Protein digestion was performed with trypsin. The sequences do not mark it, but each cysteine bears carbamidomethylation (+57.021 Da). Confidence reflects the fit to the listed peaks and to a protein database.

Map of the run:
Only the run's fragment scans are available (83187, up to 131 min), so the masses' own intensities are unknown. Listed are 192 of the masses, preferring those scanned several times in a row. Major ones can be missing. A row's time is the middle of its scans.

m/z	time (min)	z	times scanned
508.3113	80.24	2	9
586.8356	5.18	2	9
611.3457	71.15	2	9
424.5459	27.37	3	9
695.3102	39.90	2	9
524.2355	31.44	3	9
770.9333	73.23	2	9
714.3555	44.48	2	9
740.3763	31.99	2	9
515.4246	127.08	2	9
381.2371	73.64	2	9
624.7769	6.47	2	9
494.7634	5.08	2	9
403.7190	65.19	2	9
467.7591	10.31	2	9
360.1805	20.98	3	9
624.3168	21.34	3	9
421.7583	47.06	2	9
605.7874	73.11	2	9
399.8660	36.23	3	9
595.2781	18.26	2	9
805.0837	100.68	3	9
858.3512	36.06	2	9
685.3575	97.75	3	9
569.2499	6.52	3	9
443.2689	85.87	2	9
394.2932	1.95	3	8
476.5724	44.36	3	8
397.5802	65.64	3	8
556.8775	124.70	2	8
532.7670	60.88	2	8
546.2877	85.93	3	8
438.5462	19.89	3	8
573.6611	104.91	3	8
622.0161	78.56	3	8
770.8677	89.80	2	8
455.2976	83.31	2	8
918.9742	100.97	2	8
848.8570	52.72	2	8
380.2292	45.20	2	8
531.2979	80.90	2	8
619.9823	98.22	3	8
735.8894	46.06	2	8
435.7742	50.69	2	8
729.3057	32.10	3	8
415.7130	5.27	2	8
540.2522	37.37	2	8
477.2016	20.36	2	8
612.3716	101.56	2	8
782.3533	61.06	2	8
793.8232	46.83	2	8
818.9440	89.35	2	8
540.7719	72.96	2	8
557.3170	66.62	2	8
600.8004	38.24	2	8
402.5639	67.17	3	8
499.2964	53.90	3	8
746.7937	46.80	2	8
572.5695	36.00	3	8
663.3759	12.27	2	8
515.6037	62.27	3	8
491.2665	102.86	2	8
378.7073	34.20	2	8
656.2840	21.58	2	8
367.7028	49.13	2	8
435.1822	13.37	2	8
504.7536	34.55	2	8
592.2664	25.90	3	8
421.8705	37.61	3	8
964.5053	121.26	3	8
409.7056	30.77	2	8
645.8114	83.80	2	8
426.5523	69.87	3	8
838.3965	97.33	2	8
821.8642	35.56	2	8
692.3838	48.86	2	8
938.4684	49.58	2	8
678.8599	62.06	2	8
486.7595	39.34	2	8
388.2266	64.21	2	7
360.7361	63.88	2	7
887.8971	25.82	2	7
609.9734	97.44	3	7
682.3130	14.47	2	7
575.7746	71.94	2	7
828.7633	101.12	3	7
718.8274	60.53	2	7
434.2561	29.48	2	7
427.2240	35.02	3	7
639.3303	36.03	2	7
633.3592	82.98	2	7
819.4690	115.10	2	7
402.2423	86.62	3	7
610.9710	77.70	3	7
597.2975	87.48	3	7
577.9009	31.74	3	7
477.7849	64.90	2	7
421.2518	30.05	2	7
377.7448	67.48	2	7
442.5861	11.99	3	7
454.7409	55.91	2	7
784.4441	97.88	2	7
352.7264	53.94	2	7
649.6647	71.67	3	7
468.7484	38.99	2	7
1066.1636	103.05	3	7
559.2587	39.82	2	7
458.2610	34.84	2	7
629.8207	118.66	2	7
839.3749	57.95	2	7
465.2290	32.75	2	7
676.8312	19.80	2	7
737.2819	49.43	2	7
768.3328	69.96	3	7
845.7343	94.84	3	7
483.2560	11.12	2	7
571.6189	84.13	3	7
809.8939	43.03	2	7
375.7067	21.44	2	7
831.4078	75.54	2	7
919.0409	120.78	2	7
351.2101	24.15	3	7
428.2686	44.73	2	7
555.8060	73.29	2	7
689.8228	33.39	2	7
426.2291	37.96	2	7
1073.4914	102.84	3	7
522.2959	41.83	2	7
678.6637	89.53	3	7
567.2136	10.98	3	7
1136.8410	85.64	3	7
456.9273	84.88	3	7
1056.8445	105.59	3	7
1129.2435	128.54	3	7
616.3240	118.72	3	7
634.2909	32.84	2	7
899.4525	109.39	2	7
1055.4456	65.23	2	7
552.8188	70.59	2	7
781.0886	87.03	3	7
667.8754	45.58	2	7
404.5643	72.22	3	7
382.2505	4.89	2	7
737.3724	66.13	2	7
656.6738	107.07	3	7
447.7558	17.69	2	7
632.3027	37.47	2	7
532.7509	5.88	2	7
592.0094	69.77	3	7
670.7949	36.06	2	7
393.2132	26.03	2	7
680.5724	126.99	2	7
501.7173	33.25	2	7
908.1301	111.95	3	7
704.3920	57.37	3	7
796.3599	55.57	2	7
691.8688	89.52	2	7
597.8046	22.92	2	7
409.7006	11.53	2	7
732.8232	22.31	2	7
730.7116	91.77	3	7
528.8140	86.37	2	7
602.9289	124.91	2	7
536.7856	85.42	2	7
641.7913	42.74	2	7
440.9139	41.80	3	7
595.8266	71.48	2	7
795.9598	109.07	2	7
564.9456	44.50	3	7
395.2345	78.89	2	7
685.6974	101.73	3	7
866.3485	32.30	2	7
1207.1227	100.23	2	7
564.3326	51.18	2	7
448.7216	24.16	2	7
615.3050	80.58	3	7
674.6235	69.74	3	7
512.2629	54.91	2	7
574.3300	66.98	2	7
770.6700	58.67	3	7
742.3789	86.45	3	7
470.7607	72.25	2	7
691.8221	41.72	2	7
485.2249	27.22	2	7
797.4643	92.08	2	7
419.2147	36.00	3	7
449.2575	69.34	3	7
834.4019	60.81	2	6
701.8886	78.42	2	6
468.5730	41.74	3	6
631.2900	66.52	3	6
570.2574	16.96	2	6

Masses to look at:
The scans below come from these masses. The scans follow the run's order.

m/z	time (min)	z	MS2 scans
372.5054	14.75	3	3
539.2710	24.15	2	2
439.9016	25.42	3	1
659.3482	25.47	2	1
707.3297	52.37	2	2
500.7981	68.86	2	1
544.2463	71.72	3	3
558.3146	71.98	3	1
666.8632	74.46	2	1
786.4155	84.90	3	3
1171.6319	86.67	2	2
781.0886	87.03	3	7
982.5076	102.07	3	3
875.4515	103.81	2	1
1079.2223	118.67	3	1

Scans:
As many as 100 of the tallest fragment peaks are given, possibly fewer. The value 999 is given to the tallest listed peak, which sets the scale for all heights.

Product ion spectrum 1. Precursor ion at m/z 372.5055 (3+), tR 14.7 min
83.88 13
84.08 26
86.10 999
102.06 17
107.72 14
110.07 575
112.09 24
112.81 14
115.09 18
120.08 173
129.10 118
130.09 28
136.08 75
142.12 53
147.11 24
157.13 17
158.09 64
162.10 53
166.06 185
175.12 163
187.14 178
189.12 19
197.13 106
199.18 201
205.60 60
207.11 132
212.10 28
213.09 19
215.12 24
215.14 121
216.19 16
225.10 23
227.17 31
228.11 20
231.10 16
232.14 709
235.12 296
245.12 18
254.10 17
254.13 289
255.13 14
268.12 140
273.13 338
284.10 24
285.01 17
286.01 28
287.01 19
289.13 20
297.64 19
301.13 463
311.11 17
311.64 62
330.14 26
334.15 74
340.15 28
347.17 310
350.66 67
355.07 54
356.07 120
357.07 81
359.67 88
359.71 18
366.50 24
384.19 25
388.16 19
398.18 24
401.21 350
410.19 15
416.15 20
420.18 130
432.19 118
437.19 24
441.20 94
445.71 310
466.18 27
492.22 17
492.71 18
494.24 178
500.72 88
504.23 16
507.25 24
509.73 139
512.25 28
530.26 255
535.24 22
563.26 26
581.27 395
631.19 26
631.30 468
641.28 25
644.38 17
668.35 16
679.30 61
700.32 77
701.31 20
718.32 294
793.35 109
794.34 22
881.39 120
Candidates, best first:
* PHYHSFDGR, probability 0.99
Identified fragments:
- immonium H, 110.07
- immonium R-17, 112.09
- immonium F, 120.08
- immonium Y, 136.08
- y1-17, 158.09
- y1, 175.12
- y2-17, 215.12
- int. HS, 225.10
- y2, 232.14
- b2, 235.12
- b4^2+, 268.12
- int. HY-28, 273.13
- int. HY, 301.13
- b5^2+, 311.64
- y3-17, 330.14
- y3, 347.17
- y6-18^2+, 350.66
- y6^2+, 359.67
- precursor-18^3+, 366.50
- b3, 398.18
- y7-18^2+, 432.19
- y7^2+, 441.20
- y4, 494.24
- y8-18^2+, 500.72
- a4, 507.25
- y8^2+, 509.73
- b4, 535.24
- y5-18, 563.26
- y5, 581.27
- y6-18, 700.32
- y6-17, 701.31
- y6, 718.32
- y7, 881.39

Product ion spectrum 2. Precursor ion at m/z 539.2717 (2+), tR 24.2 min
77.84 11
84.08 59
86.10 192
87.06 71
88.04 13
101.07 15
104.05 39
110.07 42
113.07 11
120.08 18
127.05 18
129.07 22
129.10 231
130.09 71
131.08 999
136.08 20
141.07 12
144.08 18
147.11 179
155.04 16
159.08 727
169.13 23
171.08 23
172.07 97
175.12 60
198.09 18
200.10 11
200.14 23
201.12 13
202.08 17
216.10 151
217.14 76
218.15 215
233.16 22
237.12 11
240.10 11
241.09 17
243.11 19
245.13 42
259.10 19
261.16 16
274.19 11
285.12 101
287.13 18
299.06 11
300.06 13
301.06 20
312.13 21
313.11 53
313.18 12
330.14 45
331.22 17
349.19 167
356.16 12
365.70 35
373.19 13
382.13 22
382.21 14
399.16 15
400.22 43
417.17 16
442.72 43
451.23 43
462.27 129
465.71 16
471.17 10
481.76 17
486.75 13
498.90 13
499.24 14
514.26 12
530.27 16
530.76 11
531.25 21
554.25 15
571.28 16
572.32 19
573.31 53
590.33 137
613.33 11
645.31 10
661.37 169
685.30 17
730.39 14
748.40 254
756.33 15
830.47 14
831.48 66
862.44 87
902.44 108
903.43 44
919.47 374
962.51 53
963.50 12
Candidates, best first:
* SAGNSAQLMAK, probability 0.99
Identified fragments:
- immonium K-17, 84.08
- immonium L/I, 86.10
- immonium N, 87.06
- immonium Q, 101.07
- immonium M, 104.05
- int. AG, 129.07
- y1-18, 129.10
- y1-17, 130.09
- a2, 131.08
- b2-18, 141.07
- int. GN-28, 144.08
- y1, 147.11
- b2, 159.08
- int. GN, 172.07
- b3-18, 198.09
- y2-18, 200.14
- y2-17, 201.12
- int. NS, 202.08
- b3, 216.10
- int. LM-28, 217.14
- y2, 218.15
- int. GNS-18, 241.09
- int. AGN, 243.11
- int. LM, 245.13
- int. GNS, 259.10
- int. SAQ, 287.13
- b4-18, 312.13
- b4-17, 313.11
- b4, 330.14
- y3, 349.19
- y7-18^2+, 365.70
- int. QLM, 373.19
- b5-18, 399.16
- int. SAQL, 400.22
- b5, 417.17
- y9-18^2+, 451.23
- y4, 462.27
- y10-18^2+, 486.75
- precursor-18^2+, 530.27
- precursor-17^2+, 530.76
- y5-17, 573.31
- y5, 590.33
- y6, 661.37
- y7-18, 730.39
- y7, 748.40
- y8, 862.44
- y9-17, 902.44
- y9, 919.47

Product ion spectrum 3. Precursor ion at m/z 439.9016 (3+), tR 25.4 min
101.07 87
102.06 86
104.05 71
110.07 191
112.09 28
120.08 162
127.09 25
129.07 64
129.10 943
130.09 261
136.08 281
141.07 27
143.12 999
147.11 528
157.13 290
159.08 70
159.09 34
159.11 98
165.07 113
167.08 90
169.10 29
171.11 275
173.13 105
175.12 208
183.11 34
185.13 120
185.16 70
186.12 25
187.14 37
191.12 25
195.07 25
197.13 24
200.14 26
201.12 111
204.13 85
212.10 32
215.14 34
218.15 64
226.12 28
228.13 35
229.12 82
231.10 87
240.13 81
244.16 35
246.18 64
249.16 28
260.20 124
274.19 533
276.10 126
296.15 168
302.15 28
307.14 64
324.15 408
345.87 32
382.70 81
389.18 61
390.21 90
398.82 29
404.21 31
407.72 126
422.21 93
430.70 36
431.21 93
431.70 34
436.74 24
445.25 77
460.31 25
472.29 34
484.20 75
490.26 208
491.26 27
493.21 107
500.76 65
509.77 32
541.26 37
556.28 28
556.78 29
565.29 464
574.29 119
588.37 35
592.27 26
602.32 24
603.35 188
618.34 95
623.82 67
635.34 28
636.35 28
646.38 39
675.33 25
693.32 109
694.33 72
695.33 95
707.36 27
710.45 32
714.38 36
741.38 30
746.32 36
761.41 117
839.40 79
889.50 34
Candidates, best first:
* AVEEKDGETVLK, probability 0.99
Identified fragments:
- immonium E, 102.06
- y1-18, 129.10
- y1-17, 130.09
- a2, 143.12
- y1, 147.11
- b2, 171.11
- y2, 260.20
- y8-17^2+, 436.74
- y8^2+, 445.25
- y9-18^2+, 500.76
- y9^2+, 509.77
- y10-18^2+, 565.29
- y10^2+, 574.29
- y11^2+, 623.82
- y6, 646.38
- y7, 761.41
- y8, 889.50

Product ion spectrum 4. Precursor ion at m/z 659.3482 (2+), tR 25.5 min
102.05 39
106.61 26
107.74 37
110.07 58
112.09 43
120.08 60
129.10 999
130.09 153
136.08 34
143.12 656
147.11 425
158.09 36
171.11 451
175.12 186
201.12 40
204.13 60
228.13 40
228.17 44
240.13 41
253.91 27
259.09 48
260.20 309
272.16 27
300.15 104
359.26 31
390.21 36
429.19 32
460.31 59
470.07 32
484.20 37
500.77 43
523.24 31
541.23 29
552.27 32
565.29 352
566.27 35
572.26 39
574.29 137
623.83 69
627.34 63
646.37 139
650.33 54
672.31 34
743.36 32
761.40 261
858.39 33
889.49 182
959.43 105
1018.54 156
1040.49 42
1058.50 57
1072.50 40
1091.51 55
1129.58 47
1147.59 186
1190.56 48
The same neutral mass as scan 3, at another charge and at about the same time. The peaks in common include scan 3's b2, y1, y2, y6, y7, y8, y10^2+ and y11^2+.
Candidates, best first:
* AVEEKDGETVLK, probability 0.99
Identified fragments:
- immonium E, 102.05
- y1-18, 129.10
- y1-17, 130.09
- a2, 143.12
- y1, 147.11
- b2, 171.11
- int. TV, 201.12
- int. EE, 259.09
- y2, 260.20
- a3, 272.16
- b3, 300.15
- y3, 359.26
- b4, 429.19
- y4, 460.31
- y9-18^2+, 500.77
- y10-18^2+, 565.29
- y10^2+, 574.29
- y11^2+, 623.83
- y6, 646.37
- b6, 672.31
- y7, 761.40
- b8, 858.39
- y8, 889.49
- b9, 959.43
- y9, 1018.54
- b10-18, 1040.49
- b10, 1058.50
- y10-18, 1129.58
- y10, 1147.59

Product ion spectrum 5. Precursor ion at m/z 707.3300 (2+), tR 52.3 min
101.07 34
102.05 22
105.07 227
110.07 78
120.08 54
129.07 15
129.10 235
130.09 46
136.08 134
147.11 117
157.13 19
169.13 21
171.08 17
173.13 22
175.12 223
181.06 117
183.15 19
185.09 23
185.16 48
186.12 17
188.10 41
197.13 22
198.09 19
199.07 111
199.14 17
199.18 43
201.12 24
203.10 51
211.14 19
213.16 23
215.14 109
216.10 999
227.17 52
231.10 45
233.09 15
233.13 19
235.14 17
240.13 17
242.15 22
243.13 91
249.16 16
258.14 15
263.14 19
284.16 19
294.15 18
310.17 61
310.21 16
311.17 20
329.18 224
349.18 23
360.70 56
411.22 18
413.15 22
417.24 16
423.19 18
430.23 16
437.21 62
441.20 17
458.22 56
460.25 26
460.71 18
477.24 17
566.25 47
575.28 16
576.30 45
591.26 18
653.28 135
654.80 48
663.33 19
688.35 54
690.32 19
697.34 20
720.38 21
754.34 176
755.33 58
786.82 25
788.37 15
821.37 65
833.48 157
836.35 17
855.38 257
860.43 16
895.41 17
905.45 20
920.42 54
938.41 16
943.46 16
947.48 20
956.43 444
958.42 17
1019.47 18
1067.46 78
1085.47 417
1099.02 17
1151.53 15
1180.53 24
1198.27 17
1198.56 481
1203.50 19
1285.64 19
Candidates, best first:
* SQLETTTSEFDR, probability 0.99
Identified fragments:
- immonium Q, 101.07
- immonium E, 102.05
- immonium F, 120.08
- y1, 175.12
- int. TT-18, 185.09
- a2, 188.10
- b2-18, 198.09
- b2-17, 199.07
- int. TT, 203.10
- int. LE-28, 215.14
- b2, 216.10
- int. ET, 231.10
- int. QL, 242.15
- int. LE, 243.13
- b3-18, 311.17
- b3, 329.18
- y3, 437.21
- b4-17, 441.20
- b4, 458.22
- y4, 566.25
- y10-17^2+, 591.26
- y5, 653.28
- y6, 754.34
- y7, 855.38
- y8-18, 938.41
- y8, 956.43
- y9-18, 1067.46
- y9, 1085.47
- y10, 1198.56

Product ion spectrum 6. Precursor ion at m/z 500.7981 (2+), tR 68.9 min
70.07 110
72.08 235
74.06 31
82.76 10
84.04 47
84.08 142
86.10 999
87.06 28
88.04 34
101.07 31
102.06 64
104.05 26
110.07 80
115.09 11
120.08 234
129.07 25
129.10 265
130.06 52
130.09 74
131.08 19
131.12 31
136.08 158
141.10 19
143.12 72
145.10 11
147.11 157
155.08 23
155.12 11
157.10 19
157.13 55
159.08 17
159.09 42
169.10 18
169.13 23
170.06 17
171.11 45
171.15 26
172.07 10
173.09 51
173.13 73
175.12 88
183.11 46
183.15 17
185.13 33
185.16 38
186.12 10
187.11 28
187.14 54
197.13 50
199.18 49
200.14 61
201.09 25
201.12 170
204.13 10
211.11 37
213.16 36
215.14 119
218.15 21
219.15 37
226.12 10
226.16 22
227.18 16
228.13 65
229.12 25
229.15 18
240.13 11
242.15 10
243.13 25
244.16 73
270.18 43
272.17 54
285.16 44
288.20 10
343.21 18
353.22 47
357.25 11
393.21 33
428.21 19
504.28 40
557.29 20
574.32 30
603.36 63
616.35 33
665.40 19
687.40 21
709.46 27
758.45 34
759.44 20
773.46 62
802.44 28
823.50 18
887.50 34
Candidates, best first:
* INGLVM[+15.9949]LPK, probability 0.99
Identified fragments:
- immonium P, 70.07
- immonium V, 72.08
- immonium K-17, 84.08
- immonium L/I, 86.10
- immonium N, 87.06
- immonium M, 104.05
- y1-18, 129.10
- y1-17, 130.09
- y1, 147.11
- a2, 200.14
- b2-17, 211.11
- y2-18, 226.16
- b2, 228.13
- y2, 244.16
- int. GLV, 270.18
- b3, 285.16
- y3, 357.25
- y4, 504.28
- y5, 603.36
- y7-64, 709.46
- y7, 773.46
- y8-64, 823.50
- y8, 887.50

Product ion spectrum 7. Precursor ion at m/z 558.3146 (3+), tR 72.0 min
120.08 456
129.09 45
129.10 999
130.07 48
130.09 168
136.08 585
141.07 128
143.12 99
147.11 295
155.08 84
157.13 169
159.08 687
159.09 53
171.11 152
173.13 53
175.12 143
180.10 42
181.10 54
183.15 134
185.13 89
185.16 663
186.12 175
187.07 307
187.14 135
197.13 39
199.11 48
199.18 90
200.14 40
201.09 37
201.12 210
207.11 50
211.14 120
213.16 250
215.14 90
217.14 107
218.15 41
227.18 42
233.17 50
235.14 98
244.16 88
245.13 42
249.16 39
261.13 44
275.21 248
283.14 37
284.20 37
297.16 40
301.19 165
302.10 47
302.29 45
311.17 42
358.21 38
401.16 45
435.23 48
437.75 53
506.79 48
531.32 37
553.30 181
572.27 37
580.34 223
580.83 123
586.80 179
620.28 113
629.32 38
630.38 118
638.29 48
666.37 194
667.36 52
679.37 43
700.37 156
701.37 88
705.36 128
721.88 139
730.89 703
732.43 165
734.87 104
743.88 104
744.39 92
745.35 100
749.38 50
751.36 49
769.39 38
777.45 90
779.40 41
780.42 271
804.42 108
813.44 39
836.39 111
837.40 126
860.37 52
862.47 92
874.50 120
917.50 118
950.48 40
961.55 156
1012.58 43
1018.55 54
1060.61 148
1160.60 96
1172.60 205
Candidates, best first:
* IVEGDVVVIRYEGPK, probability 0.99
Identified fragments:
- y1-18, 129.10
- y1-17, 130.09
- immonium Y, 136.08
- y1, 147.11
- a2, 185.16
- b2, 213.16
- y2, 244.16
- y3, 301.19
- int. EGD, 302.10
- int. VEGD, 401.16
- y10^2+, 580.34
- y12^2+, 666.37
- y13-18^2+, 721.88
- y13^2+, 730.89
- y6, 749.38
- y14^2+, 780.42
- y7, 862.47
- y8, 961.55
- y9, 1060.61
Probable co-eluting peptide: HVQDASYPFLIQEK [z=3] - y5 630.38, b6 638.29, y6 777.45, y7 874.50

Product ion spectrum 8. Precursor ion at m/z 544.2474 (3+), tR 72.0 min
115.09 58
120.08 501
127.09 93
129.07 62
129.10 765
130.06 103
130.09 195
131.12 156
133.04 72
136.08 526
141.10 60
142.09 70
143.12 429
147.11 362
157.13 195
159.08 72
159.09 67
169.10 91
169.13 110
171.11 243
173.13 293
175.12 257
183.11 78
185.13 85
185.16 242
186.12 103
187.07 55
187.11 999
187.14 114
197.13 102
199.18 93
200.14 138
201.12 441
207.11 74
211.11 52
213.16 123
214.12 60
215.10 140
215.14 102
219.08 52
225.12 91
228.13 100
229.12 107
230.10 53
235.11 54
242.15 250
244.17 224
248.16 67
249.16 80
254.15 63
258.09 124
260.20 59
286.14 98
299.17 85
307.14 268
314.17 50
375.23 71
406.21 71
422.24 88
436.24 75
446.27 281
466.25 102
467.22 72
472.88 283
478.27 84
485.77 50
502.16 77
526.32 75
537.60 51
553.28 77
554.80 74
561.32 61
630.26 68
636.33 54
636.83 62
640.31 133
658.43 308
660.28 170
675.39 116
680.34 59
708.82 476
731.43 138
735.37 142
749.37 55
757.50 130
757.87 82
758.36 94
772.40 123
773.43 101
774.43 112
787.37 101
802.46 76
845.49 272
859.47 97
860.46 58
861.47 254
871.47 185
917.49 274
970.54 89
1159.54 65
Candidates, best first:
* DVPCEDKFSFVCK, probability 0.99
Identified fragments:
- immonium F, 120.08
- y1-18, 129.10
- y1-17, 130.09
- immonium C(cam), 133.04
- y1, 147.11
- a2, 187.11
- b2, 215.10
- y2, 307.14
- y3, 406.21
- y11^3+, 472.88
- int. PCED, 502.16
- y4, 553.28
- int. PCEDK, 630.26
- y5, 640.31
- y10^2+, 660.28
- y11^2+, 708.82
- y6, 787.37
- y9, 1159.54

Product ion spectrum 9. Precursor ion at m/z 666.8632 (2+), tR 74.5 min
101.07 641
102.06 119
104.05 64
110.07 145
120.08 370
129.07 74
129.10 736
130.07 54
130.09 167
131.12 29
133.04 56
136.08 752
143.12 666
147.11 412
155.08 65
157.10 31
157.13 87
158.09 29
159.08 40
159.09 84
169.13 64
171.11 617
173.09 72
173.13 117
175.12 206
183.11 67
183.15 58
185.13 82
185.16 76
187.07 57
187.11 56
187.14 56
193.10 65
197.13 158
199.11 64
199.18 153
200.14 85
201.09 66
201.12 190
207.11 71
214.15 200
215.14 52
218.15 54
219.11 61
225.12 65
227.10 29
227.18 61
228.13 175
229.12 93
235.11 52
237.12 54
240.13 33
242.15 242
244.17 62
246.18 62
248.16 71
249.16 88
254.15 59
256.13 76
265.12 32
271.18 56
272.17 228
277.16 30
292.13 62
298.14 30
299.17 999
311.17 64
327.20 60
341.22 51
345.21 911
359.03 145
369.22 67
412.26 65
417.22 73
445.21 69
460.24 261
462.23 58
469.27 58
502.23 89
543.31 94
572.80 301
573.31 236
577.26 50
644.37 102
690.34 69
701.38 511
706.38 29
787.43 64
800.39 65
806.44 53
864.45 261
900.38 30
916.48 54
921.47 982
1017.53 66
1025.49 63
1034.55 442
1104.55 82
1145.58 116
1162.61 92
Candidates, best first:
* AVQLGYGAIDPTK, probability 0.99
Identified fragments:
- immonium Q, 101.07
- int. GA, 129.07
- y1-18, 129.10
- y1-17, 130.09
- immonium Y, 136.08
- a2, 143.12
- y1, 147.11
- int. AI-28, 157.13
- b2, 171.11
- int. AI, 185.13
- int. PT, 199.11
- int. VQ-28, 200.14
- int. ID-28, 201.12
- int. QL-28, 214.15
- int. VQ, 228.13
- int. ID, 229.12
- int. QL, 242.15
- y2, 248.16
- a3, 271.18
- int. YGA, 292.13
- b3, 299.17
- y3-18, 327.20
- int. VQL, 341.22
- y3, 345.21
- b4, 412.26
- y4, 460.24
- int. QLGY, 462.23
- b5, 469.27
- y11-18^2+, 572.80
- y6, 644.37
- y7, 701.38
- y8, 864.45
- y9, 921.47
- y10-17, 1017.53
- y10, 1034.55
- y11-17, 1145.58
- y11, 1162.61

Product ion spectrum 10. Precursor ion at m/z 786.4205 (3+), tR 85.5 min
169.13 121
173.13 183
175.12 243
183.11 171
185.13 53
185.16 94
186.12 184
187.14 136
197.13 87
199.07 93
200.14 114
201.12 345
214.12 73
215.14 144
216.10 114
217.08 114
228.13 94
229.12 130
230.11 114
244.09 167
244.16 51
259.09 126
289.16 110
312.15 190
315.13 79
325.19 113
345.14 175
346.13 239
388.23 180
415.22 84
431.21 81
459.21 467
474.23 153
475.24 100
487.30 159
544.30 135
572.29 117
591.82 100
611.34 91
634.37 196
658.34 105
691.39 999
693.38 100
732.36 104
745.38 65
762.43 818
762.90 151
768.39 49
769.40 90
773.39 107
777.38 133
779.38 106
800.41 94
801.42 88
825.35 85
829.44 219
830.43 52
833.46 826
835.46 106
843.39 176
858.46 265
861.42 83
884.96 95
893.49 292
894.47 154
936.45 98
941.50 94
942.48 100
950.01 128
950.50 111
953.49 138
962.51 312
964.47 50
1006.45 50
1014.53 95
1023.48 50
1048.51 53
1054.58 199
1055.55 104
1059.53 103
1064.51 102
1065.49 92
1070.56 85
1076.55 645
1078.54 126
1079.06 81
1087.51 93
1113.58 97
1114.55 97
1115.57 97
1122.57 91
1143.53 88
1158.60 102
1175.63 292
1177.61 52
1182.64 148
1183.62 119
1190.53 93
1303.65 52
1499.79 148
Candidates, best first: no confident match

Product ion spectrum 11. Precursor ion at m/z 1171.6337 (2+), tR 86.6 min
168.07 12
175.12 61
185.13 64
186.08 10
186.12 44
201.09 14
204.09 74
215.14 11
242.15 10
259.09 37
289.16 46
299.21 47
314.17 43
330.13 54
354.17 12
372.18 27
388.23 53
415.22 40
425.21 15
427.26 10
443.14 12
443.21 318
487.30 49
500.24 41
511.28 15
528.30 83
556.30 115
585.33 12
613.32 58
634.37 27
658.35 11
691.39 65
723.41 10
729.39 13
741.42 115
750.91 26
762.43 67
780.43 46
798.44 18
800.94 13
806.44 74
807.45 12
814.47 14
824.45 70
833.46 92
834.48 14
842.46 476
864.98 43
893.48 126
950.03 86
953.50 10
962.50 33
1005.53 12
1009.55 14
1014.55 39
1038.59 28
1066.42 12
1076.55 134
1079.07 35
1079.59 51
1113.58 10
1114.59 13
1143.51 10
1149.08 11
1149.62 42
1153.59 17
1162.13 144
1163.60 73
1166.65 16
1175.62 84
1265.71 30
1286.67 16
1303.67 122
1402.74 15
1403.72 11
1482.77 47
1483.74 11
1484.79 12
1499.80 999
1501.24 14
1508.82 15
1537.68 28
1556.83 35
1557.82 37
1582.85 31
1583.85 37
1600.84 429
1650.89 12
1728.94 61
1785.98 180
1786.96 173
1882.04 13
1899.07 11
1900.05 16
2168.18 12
Candidates, best first:
* IAEEIGKTPVQVNEAAGFVVNR selected as M+1, probability 0.99
Identified fragments:
- y1, 175.12
- b2, 185.13
- int. GK, 186.12
- int. AE, 201.09
- int. EE, 259.09
- y2, 289.16
- int. IGK, 299.21
- b3, 314.17
- int. AEE, 330.13
- int. EEI, 372.18
- y3, 388.23
- a4, 415.22
- b4-18, 425.21
- b4, 443.21
- y4, 487.30
- a5, 528.30
- b5, 556.30
- a6, 585.33
- b6, 613.32
- y5, 634.37
- y6, 691.39
- b7-18, 723.41
- b7, 741.42
- y7, 762.43
- y15^2+, 800.94
- a8, 814.47
- b8-18, 824.45
- y8, 833.46
- b8, 842.46
- y16^2+, 864.98
- y17^2+, 893.48
- y18^2+, 950.03
- y9, 962.50
- y19-18^2+, 1005.53
- y19^2+, 1014.55
- b10, 1038.59
- y10, 1076.55
- y20^2+, 1079.07
- y21^2+, 1114.59
- b11-17, 1149.62
- precursor-18^2+, 1162.13
- b11, 1166.65
- y11, 1175.62
- b12, 1265.71
- y12, 1303.67
- y13, 1402.74
- y14-17, 1482.77
- y14, 1499.80
- b14, 1508.82
- y15-18, 1582.85
- y15-18 13C, 1583.85
- y15, 1600.84
- b16, 1650.89
- y16, 1728.94
- y17, 1785.98
- y18-17, 1882.04
- y18, 1899.07

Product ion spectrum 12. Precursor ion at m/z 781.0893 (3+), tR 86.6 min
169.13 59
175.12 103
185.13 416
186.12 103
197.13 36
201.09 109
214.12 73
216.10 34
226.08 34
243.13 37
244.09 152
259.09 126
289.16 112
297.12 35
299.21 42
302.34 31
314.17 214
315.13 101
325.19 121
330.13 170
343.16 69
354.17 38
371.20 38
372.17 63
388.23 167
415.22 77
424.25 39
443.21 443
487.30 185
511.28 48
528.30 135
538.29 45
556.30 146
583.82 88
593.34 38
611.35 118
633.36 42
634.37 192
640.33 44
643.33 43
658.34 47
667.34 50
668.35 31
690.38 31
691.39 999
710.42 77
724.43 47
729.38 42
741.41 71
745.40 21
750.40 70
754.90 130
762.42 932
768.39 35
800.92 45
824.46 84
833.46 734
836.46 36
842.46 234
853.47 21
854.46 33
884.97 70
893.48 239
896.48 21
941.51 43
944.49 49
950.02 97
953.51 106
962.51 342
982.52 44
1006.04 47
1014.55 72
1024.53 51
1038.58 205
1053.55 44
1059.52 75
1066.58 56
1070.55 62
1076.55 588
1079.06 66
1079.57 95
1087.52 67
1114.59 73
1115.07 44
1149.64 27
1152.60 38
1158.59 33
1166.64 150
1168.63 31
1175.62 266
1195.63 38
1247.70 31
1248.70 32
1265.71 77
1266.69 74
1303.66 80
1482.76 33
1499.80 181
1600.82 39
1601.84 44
Candidates, best first:
* IAEEIGKTPVQVNEAAGFVVNR, probability 0.99
Identified fragments:
- int. PV-28, 169.13
- y1, 175.12
- b2, 185.13
- int. GK, 186.12
- int. PV, 197.13
- int. AE, 201.09
- int. VN, 214.12
- int. NE-28, 216.10
- int. NE-18, 226.08
- int. EI, 243.13
- int. NE, 244.09
- int. EE, 259.09
- y2, 289.16
- int. NEA-18, 297.12
- int. IGK, 299.21
- b3, 314.17
- int. NEA, 315.13
- int. PVQ, 325.19
- int. AEE, 330.13
- int. VNE, 343.16
- int. EEI-18, 354.17
- y3-17, 371.20
- int. EEI, 372.17
- y3, 388.23
- a4, 415.22
- int. PVQV, 424.25
- b4, 443.21
- y4, 487.30
- b10-17^2+, 511.28
- a5, 528.30
- b5-18, 538.29
- b5, 556.30
- b11^2+, 583.82
- b12^2+, 633.36
- y5, 634.37
- y12-18^2+, 643.33
- int. PVQVNE, 667.34
- b13^2+, 690.38
- y6, 691.39
- b7, 741.41
- y7-17, 745.40
- y14^2+, 750.40
- b14^2+, 754.90
- y7, 762.42
- y15^2+, 800.92
- b8-18, 824.46
- y8, 833.46
- b8, 842.46
- y17-17^2+, 884.97
- y17^2+, 893.48
- y18-17^2+, 941.51
- y9-18, 944.49
- y18^2+, 950.02
- y9, 962.51
- y19-17^2+, 1006.04
- y19^2+, 1014.55
- b10, 1038.58
- y10-17, 1059.52
- y20-17^2+, 1070.55
- y10, 1076.55
- y20^2+, 1079.06
- y20^2+ 13C, 1079.57
- y21^2+, 1114.59
- y11-17, 1158.59
- b11, 1166.64
- y11, 1175.62
- b12-18, 1247.70
- b12, 1265.71
- y12, 1303.66
- y14-17, 1482.76
- y14, 1499.80

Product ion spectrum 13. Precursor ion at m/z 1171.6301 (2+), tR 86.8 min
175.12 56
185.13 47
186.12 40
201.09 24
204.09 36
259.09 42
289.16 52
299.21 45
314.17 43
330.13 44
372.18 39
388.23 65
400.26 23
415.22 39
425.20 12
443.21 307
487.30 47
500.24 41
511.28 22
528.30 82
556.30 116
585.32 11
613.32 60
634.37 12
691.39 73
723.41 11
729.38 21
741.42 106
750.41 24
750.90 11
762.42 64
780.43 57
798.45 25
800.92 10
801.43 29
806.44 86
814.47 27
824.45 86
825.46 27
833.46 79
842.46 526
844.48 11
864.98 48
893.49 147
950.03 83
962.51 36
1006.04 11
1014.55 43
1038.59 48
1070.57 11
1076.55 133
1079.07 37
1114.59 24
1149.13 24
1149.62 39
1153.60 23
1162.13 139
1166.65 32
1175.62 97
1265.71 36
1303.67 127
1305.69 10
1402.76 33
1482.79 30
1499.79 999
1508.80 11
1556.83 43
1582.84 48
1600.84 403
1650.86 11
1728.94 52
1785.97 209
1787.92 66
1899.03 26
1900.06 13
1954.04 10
Candidates, best first:
* IAEEIGKTPVQVNEAAGFVVNR selected as M+1, probability 0.99
Identified fragments:
- y1, 175.12
- b2, 185.13
- int. GK, 186.12
- int. AE, 201.09
- int. EE, 259.09
- y2, 289.16
- int. IGK, 299.21
- b3, 314.17
- int. AEE, 330.13
- int. EEI, 372.18
- y3, 388.23
- int. IGKT, 400.26
- a4, 415.22
- b4-18, 425.20
- b4, 443.21
- y4, 487.30
- a5, 528.30
- b5, 556.30
- b6, 613.32
- y5, 634.37
- y6, 691.39
- b7-18, 723.41
- b7, 741.42
- y14^2+, 750.41
- y7, 762.42
- y15^2+, 800.92
- a8, 814.47
- b8-18, 824.45
- y8, 833.46
- b8, 842.46
- y16^2+, 864.98
- y17^2+, 893.49
- y18^2+, 950.03
- y9, 962.51
- y19-17^2+, 1006.04
- y19^2+, 1014.55
- b10, 1038.59
- y20-17^2+, 1070.57
- y10, 1076.55
- y20^2+, 1079.07
- y21^2+, 1114.59
- b11-17, 1149.62
- precursor-18^2+, 1162.13
- b11, 1166.65
- y11, 1175.62
- b12, 1265.71
- y12, 1303.67
- y13, 1402.76
- y14-17, 1482.79
- y14, 1499.79
- b14, 1508.80
- y15-18, 1582.84
- y15, 1600.84
- b16, 1650.86
- y16, 1728.94
- y17, 1785.97
- y18, 1899.03
- b19, 1954.04

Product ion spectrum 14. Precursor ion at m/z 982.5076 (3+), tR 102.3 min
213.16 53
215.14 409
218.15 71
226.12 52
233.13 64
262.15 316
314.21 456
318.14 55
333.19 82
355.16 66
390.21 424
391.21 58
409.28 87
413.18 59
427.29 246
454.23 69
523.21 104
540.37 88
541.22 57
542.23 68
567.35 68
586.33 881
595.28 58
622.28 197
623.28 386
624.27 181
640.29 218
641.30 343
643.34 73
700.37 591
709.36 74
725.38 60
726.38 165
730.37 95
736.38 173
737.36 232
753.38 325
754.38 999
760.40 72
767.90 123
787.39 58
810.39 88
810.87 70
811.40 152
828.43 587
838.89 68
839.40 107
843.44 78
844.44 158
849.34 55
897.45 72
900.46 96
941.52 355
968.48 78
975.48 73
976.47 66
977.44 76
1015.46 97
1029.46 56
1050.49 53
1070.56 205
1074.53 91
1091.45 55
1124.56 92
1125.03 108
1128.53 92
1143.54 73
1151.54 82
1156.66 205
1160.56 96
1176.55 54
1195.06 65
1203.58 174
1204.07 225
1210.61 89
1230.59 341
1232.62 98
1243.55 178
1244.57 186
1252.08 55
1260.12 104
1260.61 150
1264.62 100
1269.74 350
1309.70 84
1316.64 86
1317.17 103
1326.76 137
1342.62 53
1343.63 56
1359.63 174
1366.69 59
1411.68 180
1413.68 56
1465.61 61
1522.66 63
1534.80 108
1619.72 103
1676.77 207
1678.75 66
Candidates, best first:
* TLVLLSATKNDIGPYECEIQNPVGASR, probability 0.99
Identified fragments:
- int. LV, 213.16
- b2, 215.14
- y2, 262.15
- b3, 314.21
- int. GPY, 318.14
- y3, 333.19
- y4, 390.21
- b4-18, 409.28
- b4, 427.29
- b5, 540.37
- y6, 586.33
- y7, 700.37
- y14^2+, 810.39
- y8-17, 811.40
- y8, 828.43
- y15^2+, 838.89
- y15^2+ 13C, 839.40
- y9, 941.52
- y10, 1070.56
- y21-17^2+, 1151.54
- b11, 1156.66
- y22-17^2+, 1195.06
- y22^2+, 1203.58
- y11, 1230.59
- y23^2+, 1260.12
- b12, 1269.74
- y24^2+, 1316.64
- b13, 1326.76
- y12-17, 1342.62
- y12-17 13C, 1343.63
- y12, 1359.63
- y14, 1619.72
- y15, 1676.77

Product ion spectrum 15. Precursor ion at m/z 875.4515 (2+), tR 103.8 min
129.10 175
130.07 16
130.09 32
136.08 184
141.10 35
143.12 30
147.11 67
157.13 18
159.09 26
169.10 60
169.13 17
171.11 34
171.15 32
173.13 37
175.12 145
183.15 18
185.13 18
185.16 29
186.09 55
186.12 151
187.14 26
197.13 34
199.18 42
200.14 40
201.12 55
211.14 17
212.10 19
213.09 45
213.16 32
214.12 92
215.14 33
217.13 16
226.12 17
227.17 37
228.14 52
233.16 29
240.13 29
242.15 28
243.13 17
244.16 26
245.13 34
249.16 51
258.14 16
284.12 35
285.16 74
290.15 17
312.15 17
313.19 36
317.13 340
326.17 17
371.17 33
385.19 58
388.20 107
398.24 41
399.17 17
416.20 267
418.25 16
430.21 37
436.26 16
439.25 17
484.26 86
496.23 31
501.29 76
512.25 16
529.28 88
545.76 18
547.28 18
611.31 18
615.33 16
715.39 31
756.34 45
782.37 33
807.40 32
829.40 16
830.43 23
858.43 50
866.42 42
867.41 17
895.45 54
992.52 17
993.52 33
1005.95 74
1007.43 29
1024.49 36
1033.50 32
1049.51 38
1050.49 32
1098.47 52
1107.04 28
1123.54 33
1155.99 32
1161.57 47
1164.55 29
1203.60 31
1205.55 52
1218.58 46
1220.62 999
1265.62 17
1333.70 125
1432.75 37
Candidates, best first:
* MGQVIPVEITVYEDR selected as M+1, probability 0.99
Identified fragments:
- immonium Y, 136.08
- int. PV-28, 169.13
- int. TV-28, 173.13
- y1, 175.12
- int. IP-28, 183.15
- int. VI-28, 185.16
- int. GQ, 186.09
- int. IT-28, 187.14
- int. PV, 197.13
- int. QV-28, 200.14
- int. TV, 201.12
- int. IP, 211.14
- int. VI, 213.16
- int. IT, 215.14
- int. QV, 228.14
- int. EI, 243.13
- int. GQV, 285.16
- y2, 290.15
- b3, 317.13
- int. PVE, 326.17
- a4, 388.20
- int. GQVI, 398.24
- b4-17, 399.17
- b4, 416.20
- int. IPVE, 439.25
- a5, 501.29
- b5-17, 512.25
- b5, 529.28
- y6, 782.37
- precursor-17^2+, 866.42
- y7, 895.45
- y8, 1024.49
- y10-17, 1203.60
- y10, 1220.62
- y11, 1333.70
- y12, 1432.75

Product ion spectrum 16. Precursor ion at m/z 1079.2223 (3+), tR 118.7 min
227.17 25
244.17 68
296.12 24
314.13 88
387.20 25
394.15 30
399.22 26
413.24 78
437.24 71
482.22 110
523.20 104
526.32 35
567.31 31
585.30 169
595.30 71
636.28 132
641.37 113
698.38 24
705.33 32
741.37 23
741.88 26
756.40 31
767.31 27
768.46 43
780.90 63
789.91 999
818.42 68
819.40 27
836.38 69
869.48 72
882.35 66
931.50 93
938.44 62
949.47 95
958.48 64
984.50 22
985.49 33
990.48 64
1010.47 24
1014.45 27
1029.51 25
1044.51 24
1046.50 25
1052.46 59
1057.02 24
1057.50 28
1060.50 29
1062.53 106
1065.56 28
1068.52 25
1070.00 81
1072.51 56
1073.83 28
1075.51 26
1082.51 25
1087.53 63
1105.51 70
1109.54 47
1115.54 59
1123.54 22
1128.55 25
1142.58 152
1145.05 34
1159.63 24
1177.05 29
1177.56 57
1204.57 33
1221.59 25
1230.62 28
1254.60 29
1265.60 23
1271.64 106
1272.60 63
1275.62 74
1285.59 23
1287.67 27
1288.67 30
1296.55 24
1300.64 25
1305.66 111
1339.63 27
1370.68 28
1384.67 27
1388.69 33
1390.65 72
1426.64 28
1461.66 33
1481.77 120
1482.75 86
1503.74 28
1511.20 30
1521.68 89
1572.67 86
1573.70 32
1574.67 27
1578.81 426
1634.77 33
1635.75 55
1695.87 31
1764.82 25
Candidates, best first:
* LLDAILEYMPAPTDIPPIEGTDLDGNPVVR selected as M+1, probability 0.99
Identified fragments:
- b2, 227.17
- int. PTD-18, 296.12
- int. PTD, 314.13
- b4, 413.24
- int. PPIE, 437.24
- int. PAPTD, 482.22
- b5, 526.32
- y6, 641.37
- y14^2+, 741.37
- y14^2+ 13C, 741.88
- y7, 756.40
- b7, 768.46
- y15-18^2+, 780.90
- y15^2+, 789.91
- y8, 869.48
- b8, 931.50
- y9, 984.50
- y20-18^2+, 1029.51
- y10-17, 1068.52
- y11, 1142.58
- b10, 1159.63
- b11, 1230.62
- y12-17, 1254.60
- y12, 1271.64
- y14, 1481.77
- y15, 1578.81

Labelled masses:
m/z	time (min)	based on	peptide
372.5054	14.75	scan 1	PHYHSFDGR
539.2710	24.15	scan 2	SAGNSAQLMAK
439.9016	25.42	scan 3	AVEEKDGETVLK
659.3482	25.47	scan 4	AVEEKDGETVLK
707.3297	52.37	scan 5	SQLETTTSEFDR
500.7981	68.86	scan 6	INGLVM[+15.9949]LPK
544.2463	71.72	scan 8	DVPCEDKFSFVCK
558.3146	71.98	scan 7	IVEGDVVVIRYEGPK
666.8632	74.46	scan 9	AVQLGYGAIDPTK
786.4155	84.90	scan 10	no label
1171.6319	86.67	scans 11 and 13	IAEEIGKTPVQVNEAAGFVVNR selected as M+1
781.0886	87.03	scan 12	IAEEIGKTPVQVNEAAGFVVNR
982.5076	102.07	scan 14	TLVLLSATKNDIGPYECEIQNPVGASR
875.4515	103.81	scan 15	MGQVIPVEITVYEDR selected as M+1
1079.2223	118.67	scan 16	LLDAILEYMPAPTDIPPIEGTDLDGNPVVR selected as M+1